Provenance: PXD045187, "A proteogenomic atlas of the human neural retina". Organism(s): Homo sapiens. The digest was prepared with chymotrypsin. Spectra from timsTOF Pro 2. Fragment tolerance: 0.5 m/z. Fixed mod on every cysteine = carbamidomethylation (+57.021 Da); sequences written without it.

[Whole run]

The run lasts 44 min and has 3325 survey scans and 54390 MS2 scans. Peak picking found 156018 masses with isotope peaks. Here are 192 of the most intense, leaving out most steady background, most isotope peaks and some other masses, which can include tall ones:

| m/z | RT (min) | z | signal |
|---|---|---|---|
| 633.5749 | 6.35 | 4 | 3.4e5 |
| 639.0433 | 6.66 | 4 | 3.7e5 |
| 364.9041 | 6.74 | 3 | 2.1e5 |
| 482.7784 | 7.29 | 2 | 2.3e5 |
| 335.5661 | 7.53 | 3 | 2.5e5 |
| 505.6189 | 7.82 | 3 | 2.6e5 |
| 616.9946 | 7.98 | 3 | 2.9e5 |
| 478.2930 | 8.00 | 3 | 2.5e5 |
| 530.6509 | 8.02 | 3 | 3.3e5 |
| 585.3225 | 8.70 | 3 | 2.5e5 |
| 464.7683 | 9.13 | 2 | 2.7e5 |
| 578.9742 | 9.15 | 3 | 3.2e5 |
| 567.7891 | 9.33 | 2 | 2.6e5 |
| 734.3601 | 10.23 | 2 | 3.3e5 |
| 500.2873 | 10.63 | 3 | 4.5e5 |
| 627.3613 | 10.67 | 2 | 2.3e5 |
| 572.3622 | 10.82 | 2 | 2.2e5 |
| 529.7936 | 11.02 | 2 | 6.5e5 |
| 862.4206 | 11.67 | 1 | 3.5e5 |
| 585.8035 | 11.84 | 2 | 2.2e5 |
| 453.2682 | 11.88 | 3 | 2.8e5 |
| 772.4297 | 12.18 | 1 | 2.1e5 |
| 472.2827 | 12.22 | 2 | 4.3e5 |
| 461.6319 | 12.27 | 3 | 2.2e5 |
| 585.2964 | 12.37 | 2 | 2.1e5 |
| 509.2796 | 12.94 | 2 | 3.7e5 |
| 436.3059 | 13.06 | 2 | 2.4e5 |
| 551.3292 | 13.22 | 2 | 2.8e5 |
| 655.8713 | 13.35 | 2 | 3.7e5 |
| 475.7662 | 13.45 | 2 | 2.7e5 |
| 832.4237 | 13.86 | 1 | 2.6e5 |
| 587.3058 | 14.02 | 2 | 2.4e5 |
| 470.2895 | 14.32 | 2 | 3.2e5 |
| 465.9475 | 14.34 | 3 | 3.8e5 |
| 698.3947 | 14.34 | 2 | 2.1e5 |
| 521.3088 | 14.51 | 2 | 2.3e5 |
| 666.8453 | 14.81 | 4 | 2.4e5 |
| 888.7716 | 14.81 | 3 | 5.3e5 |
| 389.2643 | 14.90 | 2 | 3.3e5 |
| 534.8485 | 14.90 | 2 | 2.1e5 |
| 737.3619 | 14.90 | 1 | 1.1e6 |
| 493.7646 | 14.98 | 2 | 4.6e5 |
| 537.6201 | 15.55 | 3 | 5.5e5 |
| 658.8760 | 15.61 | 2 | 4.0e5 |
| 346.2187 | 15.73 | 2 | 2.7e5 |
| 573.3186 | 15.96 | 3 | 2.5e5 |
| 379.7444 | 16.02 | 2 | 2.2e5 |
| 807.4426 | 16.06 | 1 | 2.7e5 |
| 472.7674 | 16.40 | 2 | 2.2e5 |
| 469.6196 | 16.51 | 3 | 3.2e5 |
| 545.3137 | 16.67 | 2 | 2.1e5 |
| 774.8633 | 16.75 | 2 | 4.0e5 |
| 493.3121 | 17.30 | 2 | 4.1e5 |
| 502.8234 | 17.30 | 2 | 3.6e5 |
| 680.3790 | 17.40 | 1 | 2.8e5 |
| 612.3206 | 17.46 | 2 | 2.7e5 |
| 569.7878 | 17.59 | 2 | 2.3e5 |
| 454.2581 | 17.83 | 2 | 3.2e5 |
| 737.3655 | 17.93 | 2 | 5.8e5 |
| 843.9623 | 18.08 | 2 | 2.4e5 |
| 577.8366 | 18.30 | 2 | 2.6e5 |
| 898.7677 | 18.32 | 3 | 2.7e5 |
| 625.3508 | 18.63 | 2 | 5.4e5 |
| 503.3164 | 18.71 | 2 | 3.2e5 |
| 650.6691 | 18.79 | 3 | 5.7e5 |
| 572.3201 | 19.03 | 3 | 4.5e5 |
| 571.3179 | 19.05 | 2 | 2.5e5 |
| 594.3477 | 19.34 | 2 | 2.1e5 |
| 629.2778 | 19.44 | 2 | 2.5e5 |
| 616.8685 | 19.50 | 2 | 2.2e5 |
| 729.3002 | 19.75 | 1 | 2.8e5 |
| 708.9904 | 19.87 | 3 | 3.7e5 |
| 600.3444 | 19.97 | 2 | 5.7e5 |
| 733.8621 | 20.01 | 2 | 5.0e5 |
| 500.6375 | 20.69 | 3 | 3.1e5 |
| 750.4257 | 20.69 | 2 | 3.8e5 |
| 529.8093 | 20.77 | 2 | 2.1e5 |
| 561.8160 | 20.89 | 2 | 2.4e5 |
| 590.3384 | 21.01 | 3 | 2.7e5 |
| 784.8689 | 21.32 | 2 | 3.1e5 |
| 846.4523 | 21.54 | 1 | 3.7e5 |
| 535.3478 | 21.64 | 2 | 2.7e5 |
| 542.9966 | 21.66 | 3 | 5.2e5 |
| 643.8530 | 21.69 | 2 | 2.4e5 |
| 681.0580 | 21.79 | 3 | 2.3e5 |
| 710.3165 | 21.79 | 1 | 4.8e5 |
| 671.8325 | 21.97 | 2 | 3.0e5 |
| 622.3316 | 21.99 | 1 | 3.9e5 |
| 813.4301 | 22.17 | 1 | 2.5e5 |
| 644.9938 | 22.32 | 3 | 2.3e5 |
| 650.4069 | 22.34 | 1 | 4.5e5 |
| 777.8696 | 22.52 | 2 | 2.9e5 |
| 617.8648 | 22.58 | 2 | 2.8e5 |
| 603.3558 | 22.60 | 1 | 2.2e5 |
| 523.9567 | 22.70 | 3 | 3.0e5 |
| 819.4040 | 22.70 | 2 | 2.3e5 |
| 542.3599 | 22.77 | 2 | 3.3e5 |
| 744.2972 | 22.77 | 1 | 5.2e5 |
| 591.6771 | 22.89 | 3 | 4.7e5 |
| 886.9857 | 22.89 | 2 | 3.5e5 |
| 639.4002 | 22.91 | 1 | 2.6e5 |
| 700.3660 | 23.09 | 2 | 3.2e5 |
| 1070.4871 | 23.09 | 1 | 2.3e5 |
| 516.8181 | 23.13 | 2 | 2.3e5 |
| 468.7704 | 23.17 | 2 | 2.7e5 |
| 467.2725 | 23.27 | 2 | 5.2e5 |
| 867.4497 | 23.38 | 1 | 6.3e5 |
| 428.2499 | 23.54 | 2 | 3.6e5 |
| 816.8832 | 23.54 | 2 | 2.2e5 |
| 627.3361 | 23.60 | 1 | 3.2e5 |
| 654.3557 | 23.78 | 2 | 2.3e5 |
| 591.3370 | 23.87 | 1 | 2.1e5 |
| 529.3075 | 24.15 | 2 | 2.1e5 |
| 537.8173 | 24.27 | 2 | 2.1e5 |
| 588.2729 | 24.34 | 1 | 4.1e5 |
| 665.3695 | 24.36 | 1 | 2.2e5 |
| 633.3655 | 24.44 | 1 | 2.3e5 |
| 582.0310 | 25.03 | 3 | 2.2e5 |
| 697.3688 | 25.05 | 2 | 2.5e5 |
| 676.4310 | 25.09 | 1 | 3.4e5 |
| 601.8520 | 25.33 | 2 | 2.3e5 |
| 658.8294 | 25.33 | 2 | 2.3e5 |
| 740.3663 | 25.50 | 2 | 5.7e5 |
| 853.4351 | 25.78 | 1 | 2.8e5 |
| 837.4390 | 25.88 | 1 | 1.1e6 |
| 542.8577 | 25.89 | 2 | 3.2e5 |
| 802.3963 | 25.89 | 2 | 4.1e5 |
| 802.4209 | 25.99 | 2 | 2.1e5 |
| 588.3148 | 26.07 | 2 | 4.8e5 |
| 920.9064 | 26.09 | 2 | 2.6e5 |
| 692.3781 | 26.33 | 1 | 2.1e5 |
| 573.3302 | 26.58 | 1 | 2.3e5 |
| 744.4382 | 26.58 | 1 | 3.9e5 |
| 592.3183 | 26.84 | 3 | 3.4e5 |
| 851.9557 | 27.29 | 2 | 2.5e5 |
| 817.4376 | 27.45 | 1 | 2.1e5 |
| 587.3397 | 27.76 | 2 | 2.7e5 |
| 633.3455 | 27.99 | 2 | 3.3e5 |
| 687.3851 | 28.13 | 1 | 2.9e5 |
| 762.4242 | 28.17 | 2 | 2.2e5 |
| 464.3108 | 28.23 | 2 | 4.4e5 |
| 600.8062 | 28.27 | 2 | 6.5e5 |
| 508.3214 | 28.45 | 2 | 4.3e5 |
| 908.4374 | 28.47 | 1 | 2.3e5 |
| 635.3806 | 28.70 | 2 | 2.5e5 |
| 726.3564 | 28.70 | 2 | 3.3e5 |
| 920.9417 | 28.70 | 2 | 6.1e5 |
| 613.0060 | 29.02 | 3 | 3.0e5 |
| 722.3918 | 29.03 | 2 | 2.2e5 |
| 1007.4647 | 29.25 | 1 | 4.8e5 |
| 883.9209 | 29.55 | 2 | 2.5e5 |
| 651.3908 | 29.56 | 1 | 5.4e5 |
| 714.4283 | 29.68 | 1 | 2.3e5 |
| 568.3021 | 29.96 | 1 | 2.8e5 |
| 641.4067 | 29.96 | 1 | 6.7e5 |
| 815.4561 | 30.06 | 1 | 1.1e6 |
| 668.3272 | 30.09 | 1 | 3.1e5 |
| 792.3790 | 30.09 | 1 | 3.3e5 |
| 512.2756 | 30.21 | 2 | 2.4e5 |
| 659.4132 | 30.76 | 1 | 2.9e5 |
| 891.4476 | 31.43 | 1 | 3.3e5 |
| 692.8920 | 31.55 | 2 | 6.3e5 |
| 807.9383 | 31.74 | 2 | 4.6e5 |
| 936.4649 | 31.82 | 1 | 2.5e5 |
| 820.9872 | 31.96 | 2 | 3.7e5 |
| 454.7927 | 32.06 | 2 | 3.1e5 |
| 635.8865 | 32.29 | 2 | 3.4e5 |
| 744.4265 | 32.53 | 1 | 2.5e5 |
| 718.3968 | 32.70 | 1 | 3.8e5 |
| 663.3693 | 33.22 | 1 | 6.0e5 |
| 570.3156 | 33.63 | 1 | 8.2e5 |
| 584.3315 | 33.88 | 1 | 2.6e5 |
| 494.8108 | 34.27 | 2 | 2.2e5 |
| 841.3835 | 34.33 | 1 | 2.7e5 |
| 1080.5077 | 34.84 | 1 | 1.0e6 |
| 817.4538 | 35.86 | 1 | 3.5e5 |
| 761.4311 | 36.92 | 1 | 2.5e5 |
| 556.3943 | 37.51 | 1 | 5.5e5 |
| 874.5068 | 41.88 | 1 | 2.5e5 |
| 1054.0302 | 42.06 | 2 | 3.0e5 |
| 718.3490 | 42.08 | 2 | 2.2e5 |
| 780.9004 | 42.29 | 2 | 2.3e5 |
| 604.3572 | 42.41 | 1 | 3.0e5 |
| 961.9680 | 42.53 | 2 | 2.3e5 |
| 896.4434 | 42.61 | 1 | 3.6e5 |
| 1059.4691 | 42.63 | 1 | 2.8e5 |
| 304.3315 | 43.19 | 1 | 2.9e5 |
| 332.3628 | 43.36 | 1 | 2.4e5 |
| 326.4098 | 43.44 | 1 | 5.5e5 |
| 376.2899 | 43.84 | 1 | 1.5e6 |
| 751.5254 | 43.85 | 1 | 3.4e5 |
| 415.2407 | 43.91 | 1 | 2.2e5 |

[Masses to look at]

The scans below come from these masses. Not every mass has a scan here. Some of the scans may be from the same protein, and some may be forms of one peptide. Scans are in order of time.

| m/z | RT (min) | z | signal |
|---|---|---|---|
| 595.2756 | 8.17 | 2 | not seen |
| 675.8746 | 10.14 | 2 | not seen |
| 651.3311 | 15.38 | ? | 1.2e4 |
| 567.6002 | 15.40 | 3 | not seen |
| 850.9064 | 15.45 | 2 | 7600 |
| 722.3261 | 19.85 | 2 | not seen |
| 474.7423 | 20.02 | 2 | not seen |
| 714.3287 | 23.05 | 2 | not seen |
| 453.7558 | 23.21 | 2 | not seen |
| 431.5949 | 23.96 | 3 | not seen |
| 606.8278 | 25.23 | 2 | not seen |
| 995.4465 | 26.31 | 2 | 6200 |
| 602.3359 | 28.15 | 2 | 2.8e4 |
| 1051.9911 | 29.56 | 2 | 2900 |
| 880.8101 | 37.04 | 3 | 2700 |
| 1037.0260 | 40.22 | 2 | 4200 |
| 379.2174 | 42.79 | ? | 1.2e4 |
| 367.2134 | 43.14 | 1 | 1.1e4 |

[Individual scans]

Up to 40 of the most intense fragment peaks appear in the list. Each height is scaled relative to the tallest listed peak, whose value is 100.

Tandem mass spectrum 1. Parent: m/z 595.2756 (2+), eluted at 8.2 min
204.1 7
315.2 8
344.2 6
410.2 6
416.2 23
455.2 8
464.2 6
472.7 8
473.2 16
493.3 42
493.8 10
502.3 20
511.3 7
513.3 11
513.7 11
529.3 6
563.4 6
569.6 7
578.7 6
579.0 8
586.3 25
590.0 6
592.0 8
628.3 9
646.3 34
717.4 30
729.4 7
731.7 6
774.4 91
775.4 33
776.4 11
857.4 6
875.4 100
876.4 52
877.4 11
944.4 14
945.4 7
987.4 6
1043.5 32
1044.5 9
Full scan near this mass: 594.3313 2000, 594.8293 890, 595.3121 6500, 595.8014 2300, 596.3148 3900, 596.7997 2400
Peptide matches:
1. DAQTGADREVQ: 99%
From: 26S proteasome regulatory subunit 6B (PSMC4, P43686)
Labelled peaks:
b3: 315.2
b4: 416.2
b5-H2O: 455.2
b9++: 472.7
b5: 473.2
y9-H2O++: 493.3
y9++: 502.3
y4-H2O: 513.3
p-H2O++: 586.3
y5-H2O: 628.3
y5: 646.3
y6: 717.4
y7: 774.4
y7 13C: 775.4
y8-H2O: 857.4
y8: 875.4
y8 13C: 876.4
b9: 944.4
b9 13C: 945.4
b10: 1043.5
b10 13C: 1044.5

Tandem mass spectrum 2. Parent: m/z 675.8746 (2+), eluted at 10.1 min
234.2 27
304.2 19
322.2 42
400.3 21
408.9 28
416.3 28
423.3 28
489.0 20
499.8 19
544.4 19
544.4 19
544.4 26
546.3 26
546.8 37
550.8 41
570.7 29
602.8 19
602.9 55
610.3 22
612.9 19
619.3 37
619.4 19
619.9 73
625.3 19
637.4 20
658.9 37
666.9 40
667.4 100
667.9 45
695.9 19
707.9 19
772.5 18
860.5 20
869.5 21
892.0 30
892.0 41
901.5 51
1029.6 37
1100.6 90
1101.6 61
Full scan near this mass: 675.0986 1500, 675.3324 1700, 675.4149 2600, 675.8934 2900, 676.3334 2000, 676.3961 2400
Peptide matches:
1. LHAQEEVKRIQ: 99%
From: 26S proteasome regulatory subunit 6B (PSMC4, P43686)
Labelled peaks:
b2-NH3: 234.2
b3-H2O: 304.2
b3: 322.2
y3: 416.3
y4: 544.4
b9++: 546.3
y9++: 550.8
b10++: 602.9
y10-H2O++: 610.3
y10++: 619.3
p-H2O++: 666.9
y6: 772.5
y7: 901.5
y8: 1029.6
y9: 1100.6
y9 13C: 1101.6

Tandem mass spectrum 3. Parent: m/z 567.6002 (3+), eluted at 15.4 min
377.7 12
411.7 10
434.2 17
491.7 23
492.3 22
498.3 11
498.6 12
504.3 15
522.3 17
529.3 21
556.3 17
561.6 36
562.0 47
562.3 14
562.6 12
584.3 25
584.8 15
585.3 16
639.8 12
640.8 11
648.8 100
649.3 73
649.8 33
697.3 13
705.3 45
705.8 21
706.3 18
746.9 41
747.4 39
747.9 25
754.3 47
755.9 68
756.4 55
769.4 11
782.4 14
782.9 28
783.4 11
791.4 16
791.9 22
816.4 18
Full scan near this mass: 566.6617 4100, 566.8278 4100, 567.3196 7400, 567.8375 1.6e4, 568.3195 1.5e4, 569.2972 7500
Peptide matches:
1. KHMDGGQIDGQEITAT: 99%
From: RNA-binding protein with serine-rich domain 1 (RNPS1, Q15287)
Labelled peaks:
b7++: 377.7
b8++: 434.2
b9++: 491.7
p-H2O+++: 562.0
b11++: 584.3
b12++: 648.8
b13++: 705.3
b7: 754.3
b14++: 755.9
b15++: 791.4

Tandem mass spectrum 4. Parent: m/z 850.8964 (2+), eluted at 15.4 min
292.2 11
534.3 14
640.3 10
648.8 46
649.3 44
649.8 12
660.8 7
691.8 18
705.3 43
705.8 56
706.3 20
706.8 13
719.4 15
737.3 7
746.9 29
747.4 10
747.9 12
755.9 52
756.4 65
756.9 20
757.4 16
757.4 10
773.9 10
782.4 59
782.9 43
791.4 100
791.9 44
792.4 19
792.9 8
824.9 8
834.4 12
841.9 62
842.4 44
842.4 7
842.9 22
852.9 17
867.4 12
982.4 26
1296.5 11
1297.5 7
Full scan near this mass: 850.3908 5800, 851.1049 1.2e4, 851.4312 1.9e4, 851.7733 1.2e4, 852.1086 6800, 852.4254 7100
The same neutral mass as scan 3, in a different charge state and at about the same time. Shared peaks include that scan's b12++, b13++, b14++ and b15++.
Peptide matches:
1. KHMDGGQIDGQEITAT: 90%
From: RNA-binding protein with serine-rich domain 1 (RNPS1, Q15287)
Labelled peaks:
y3: 292.2
y5: 534.3
b12++: 648.8
b13++: 705.3
y7: 719.4
b7-NH3: 737.3
b14++: 755.9
b15++: 791.4
y8: 834.4
p-H2O++: 841.9
b8: 867.4
b9: 982.4
b12: 1296.5
b12 13C: 1297.5

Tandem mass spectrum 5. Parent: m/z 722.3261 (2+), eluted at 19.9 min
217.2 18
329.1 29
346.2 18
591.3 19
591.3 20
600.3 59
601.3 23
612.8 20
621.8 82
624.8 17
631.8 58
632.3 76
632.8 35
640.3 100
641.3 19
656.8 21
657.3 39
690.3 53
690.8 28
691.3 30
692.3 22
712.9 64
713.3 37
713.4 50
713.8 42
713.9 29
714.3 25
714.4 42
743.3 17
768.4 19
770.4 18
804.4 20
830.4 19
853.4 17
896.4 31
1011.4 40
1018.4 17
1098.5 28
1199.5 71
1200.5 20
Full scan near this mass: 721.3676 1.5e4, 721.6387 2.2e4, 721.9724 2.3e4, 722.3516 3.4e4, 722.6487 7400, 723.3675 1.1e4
Peptide matches:
1. MLTSDQKPDVM[Oxidation]Y: 99%
From: 26S proteasome regulatory subunit 6B (PSMC4, P43686)
Labelled peaks:
a2: 217.2
y2: 329.1
b3: 346.2
y10-H2O++: 591.3
y10++: 600.3
b11++: 631.8
y5: 640.3
y5 13C: 641.3
y11++: 656.8
p-H2O++: 713.4
y6: 768.4
b7: 804.4
y7: 896.4
y8: 1011.4
y9: 1098.5
y10: 1199.5
y10 13C: 1200.5

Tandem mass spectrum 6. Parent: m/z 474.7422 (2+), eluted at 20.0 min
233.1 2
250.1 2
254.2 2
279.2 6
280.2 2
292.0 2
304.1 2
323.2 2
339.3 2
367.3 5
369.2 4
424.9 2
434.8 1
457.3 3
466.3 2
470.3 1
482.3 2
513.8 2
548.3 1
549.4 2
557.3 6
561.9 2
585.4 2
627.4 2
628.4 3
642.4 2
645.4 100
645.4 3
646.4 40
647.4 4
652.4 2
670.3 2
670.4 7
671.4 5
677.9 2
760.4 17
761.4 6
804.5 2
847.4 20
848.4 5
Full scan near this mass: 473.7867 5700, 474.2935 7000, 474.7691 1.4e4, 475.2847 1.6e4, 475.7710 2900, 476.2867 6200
Peptide matches:
1. TSDPRLPY: 99%
From: Ubiquitin-fold modifier 1 (UFM1, P61960)
Labelled peaks:
y2: 279.2
y5++: 323.2
b5: 557.3
y5-H2O: 627.4
y5-NH3: 628.4
a6: 642.4
y5: 645.4
b6: 670.4
y6: 760.4
y6 13C: 761.4
y7: 847.4
y7 13C: 848.4

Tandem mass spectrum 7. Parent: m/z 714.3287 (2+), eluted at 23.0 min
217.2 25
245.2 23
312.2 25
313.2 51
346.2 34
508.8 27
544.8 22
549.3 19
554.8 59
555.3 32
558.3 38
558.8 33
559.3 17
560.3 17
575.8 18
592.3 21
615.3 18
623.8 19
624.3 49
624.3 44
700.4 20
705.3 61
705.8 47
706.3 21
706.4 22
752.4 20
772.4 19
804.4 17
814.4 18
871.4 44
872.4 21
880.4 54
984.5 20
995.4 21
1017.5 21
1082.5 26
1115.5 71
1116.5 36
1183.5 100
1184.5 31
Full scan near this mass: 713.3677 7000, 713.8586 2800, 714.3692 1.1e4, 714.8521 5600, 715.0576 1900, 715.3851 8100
Compared with scan 5, this peptide measures about 15.99 Da lighter. Shared peaks include that scan's b3 and b7. Shifted by that mass, divided by the ion's charge: scan 5's b11++ to 623.8, y2 to 313.2, y5 to 624.3, y6 to 752.4, y7 to 880.4.
Peptide matches:
1. MLTSDQKPDVMY: 99%
From: 26S proteasome regulatory subunit 6B (PSMC4, P43686)
Labelled peaks:
a2: 217.2
b2: 245.2
y2: 313.2
b3: 346.2
b9++: 508.8
b10++: 558.3
y10++: 592.3
b11++: 623.8
y5: 624.3
p-H2O++: 705.3
y6: 752.4
b7: 804.4
y7: 880.4
y8: 995.4
y9: 1082.5
b10: 1115.5
b10 13C: 1116.5
y10: 1183.5
y10 13C: 1184.5

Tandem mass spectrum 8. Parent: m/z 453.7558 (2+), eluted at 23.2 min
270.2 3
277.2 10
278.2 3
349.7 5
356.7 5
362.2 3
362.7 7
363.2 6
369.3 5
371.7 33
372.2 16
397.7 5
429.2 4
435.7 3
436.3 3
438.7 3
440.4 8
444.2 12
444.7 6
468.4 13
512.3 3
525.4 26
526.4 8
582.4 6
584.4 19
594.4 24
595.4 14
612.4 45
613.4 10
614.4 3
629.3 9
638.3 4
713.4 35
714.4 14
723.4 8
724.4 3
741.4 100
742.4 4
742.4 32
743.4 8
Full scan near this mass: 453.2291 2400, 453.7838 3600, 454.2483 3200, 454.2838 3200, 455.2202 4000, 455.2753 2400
Peptide matches:
1. IRVVGSEF: 99%
From: 26S proteasome regulatory subunit 6B (PSMC4, P43686)
Labelled peaks:
b2: 270.2
y2-H2O: 277.2
b3: 369.3
b7++: 371.7
a4: 440.4
p-H2O++: 444.7
b4: 468.4
b5: 525.4
b5 13C: 526.4
a6: 584.4
b6-H2O: 594.4
b6: 612.4
b6 13C: 613.4
b7-H2O: 723.4
b7: 741.4
b7 13C: 742.4

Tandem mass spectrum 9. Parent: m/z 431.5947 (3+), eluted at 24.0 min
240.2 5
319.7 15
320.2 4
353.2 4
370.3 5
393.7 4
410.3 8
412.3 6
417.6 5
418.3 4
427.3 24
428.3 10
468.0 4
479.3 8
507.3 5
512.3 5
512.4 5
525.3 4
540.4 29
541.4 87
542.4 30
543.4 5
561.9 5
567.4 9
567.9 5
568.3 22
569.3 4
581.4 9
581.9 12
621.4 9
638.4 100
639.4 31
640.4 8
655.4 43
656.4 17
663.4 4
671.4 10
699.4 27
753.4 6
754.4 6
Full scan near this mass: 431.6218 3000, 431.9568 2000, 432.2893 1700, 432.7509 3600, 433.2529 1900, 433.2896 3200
Peptide matches:
1. KQIGIDPPRGVL: 99%
From: 26S proteasome regulatory subunit 6B (PSMC4, P43686)
Labelled peaks:
b2-NH3: 240.2
b3-NH3: 353.2
b3: 370.3
b4-NH3: 410.3
b4: 427.3
a5: 512.3
b5: 540.4
y5: 541.4
y5 13C: 542.4
b11++: 581.4
y6-NH3: 621.4
y6: 638.4
y6 13C: 639.4
b6: 655.4
b6 13C: 656.4
y7: 753.4

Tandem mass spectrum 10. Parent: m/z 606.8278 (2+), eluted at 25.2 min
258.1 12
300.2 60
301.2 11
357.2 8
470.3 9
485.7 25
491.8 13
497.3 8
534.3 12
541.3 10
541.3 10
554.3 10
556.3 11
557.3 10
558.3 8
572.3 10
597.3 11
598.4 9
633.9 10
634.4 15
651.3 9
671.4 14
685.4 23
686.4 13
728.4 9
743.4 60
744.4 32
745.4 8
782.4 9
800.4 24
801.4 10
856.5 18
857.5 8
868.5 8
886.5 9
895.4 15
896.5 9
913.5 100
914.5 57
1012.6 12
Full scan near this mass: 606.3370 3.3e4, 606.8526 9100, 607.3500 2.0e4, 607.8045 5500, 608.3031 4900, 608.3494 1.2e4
Peptide matches:
1. VEKAQDEIPAL: 98%
From: 26S proteasome regulatory subunit 6B (PSMC4, P43686)
Labelled peaks:
y3: 300.2
b3: 357.2
b10++: 541.3
b5: 556.3
b6: 671.4
b7-H2O: 782.4
b7: 800.4
b7 13C: 801.4
y8: 856.5
y8 13C: 857.5
b8-H2O: 895.4
b8: 913.5
b8 13C: 914.5

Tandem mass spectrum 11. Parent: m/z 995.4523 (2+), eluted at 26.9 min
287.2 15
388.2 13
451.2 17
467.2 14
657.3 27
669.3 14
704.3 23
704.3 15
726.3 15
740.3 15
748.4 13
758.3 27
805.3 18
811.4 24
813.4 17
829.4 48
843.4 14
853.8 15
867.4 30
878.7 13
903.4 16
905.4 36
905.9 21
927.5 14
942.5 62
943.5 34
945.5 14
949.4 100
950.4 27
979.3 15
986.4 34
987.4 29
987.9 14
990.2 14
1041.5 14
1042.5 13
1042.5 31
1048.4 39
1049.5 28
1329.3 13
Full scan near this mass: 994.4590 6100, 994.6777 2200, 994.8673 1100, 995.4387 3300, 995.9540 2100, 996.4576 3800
Peptide matches:
1. EAVDQNTAIVGSTTGSNYY: 90%
From: 26S proteasome regulatory subunit 6B (PSMC4, P43686)
Labelled peaks:
b6: 657.3
y6: 704.3
b7-H2O: 740.3
b7: 758.3
y7: 805.3
b8-H2O: 811.4
b8: 829.4
b9: 942.5
b9 13C: 943.5
y9: 949.4
y9 13C: 950.4
p-H2O++: 986.4
b10: 1041.5
y10: 1048.4
y10 13C: 1049.5

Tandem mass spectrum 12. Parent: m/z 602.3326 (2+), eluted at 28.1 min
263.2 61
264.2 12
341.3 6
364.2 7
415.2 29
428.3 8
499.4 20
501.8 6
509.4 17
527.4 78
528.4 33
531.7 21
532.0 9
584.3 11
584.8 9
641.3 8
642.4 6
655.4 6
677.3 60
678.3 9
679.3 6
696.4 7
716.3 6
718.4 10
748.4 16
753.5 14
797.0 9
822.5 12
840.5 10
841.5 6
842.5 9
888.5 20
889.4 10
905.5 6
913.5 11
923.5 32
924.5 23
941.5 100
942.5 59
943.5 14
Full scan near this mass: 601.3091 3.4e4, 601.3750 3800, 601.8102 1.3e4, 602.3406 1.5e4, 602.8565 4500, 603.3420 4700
Peptide matches:
1. KVLSVPESTPF: 99%
From: Ubiquitin-fold modifier 1 (UFM1, P61960)
Labelled peaks:
y2: 263.2
b3: 341.3
y3: 364.2
b4: 428.3
a5: 499.4
b5-H2O: 509.4
b5: 527.4
b5 13C: 528.4
y6: 677.3
y6 13C: 678.3
b7: 753.5
b8-H2O: 822.5
b8: 840.5
b8 13C: 841.5
a9: 913.5
b9-H2O: 923.5
b9: 941.5
b9 13C: 942.5

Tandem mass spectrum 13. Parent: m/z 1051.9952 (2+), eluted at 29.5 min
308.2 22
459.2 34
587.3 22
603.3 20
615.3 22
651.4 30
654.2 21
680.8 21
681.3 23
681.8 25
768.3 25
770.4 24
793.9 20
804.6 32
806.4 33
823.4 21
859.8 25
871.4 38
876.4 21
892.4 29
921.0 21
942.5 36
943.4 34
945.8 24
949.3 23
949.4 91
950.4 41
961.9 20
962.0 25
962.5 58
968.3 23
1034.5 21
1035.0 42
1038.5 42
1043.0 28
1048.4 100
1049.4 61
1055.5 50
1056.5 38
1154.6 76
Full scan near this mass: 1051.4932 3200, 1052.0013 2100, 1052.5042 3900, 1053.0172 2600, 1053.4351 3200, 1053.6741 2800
Against scan 11, this peptide measures about 113.09 Da heavier. Recurring here: scan 11's y9 and y10. Moved by the same mass: scan 11's b6 to 770.4 (b7 here), b7 to 871.4 (b8 here), b8 to 942.5 (b9 here), b9 to 1055.5 (b10 here), b10 to 1154.6 (b11 here).
Peptide matches:
1. LEAVDQNTAIVGSTTGSNYY: 90%
From: 26S proteasome regulatory subunit 6B (PSMC4, P43686)
Labelled peaks:
y3: 459.2
y5: 603.3
b7: 770.4
b8: 871.4
y8: 892.4
b9: 942.5
y9: 949.4
y9 13C: 950.4
b10-NH3: 1038.5
p-H2O++: 1043.0
y10: 1048.4
y10 13C: 1049.4
b10: 1055.5
b10 13C: 1056.5
b11: 1154.6

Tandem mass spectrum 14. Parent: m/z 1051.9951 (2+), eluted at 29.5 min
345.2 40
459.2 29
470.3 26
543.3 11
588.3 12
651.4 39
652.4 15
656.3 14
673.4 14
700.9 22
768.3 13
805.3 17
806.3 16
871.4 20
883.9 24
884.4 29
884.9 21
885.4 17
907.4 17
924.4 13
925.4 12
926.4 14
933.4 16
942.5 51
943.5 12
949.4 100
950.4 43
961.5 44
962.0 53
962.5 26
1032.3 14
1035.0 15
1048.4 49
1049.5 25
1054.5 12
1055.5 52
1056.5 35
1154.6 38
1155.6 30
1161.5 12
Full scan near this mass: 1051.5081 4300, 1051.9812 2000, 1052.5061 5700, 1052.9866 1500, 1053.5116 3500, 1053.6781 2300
The same precursor as scan 13 and at about the same time. Shared peaks include scan 13's b8, b9, b10, b11, y3, y9 and y10.
Peptide matches:
1. LEAVDQNTAIVGSTTGSNYY: 90%
From: 26S proteasome regulatory subunit 6B (PSMC4, P43686)
Labelled peaks:
y2: 345.2
y3: 459.2
b6: 656.3
y7: 805.3
b8: 871.4
b9-H2O: 924.4
b9: 942.5
b9 13C: 943.5
y9: 949.4
y9 13C: 950.4
y10: 1048.4
y10 13C: 1049.5
b10: 1055.5
b10 13C: 1056.5
b11: 1154.6
b11 13C: 1155.6
y11: 1161.5

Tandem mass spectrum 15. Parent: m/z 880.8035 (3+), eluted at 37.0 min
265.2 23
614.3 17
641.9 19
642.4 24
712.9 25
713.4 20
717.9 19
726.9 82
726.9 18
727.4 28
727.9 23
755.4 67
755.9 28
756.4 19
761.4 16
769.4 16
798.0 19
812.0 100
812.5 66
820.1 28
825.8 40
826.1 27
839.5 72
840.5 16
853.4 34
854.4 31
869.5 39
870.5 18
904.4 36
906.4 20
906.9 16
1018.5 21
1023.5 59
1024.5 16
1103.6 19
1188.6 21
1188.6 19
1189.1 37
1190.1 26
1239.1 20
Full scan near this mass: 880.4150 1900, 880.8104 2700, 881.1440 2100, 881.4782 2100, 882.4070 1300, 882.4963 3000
Peptide matches:
1. KVPAATSAIITNDGIGINPAQTAGNVF: 90%
From: Ubiquitin-fold modifier 1 (UFM1, P61960)
Labelled peaks:
y2: 265.2
b13++: 641.9
b15-H2O++: 717.9
b15++: 726.9
b16++: 755.4
b17++: 812.0
b9: 839.5
b9 13C: 840.5
b18++: 869.5
y9: 904.4
y10: 1018.5
b23++: 1103.6
y12: 1188.6
b25++: 1189.1

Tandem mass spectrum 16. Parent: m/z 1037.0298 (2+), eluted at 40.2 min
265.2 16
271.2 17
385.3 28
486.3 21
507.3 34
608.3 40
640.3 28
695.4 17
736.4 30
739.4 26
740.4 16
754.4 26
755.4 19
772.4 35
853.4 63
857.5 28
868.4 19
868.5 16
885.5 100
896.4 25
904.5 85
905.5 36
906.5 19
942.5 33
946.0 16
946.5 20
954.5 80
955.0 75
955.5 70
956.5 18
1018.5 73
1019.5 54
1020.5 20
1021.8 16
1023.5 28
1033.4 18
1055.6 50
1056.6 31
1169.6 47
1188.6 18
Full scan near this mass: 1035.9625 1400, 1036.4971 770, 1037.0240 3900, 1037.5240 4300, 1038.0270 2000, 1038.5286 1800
Compared with scan 15, the neutral mass is about 567.34 Da lighter. The peaks in common include that scan's y2, y9, y10 and y12.
Peptide matches:
1. SAIITNDGIGINPAQTAGNVF: 99%
From: Ubiquitin-fold modifier 1 (UFM1, P61960)
Labelled peaks:
y2: 265.2
b4: 385.3
b5: 486.3
y5: 507.3
y6: 608.3
y7: 736.4
b8-H2O: 754.4
b8: 772.4
a9: 857.5
b9-NH3: 868.4
b9: 885.5
y9: 904.5
y9 13C: 905.5
b10: 942.5
y10: 1018.5
y10 13C: 1019.5
b11: 1055.6
b11 13C: 1056.6
b12: 1169.6
y12: 1188.6

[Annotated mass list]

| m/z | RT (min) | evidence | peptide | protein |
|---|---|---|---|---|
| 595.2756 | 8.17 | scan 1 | DAQTGADREVQ | PSMC4 |
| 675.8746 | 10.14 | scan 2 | LHAQEEVKRIQ | PSMC4 |
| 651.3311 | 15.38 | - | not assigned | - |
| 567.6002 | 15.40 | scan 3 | KHMDGGQIDGQEITAT | RNPS1 |
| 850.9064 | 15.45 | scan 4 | KHMDGGQIDGQEITAT | RNPS1 |
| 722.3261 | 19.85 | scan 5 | MLTSDQKPDVM[Oxidation]Y | PSMC4 |
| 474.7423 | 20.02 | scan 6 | TSDPRLPY | UFM1 |
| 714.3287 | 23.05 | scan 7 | MLTSDQKPDVMY | PSMC4 |
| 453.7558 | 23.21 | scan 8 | IRVVGSEF | PSMC4 |
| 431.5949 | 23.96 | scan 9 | KQIGIDPPRGVL | PSMC4 |
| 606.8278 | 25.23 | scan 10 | VEKAQDEIPAL | PSMC4 |
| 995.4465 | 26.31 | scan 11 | EAVDQNTAIVGSTTGSNYY | PSMC4 |
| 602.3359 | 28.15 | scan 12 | KVLSVPESTPF | UFM1 |
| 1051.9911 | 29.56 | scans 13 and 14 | LEAVDQNTAIVGSTTGSNYY | PSMC4 |
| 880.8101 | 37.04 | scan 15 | KVPAATSAIITNDGIGINPAQTAGNVF | UFM1 |
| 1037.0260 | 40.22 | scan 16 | SAIITNDGIGINPAQTAGNVF | UFM1 |
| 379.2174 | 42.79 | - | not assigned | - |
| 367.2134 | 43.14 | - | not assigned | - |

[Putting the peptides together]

- Scans 1, 2, 5, 7, 8, 9, 10, 11, 13 and 14: 8 peptides of 26S proteasome regulatory subunit 6B (PSMC4, P43686). These scans cover residues 8-18, 73-83, 93-112, 153-164, 192-203, 228-235 and 276-286 of its 418 residues.
- Scans 6, 12, 15 and 16: 4 peptides of Ubiquitin-fold modifier 1 (UFM1, P61960). These scans cover residues 11-29 and 41-67 of its 85 residues.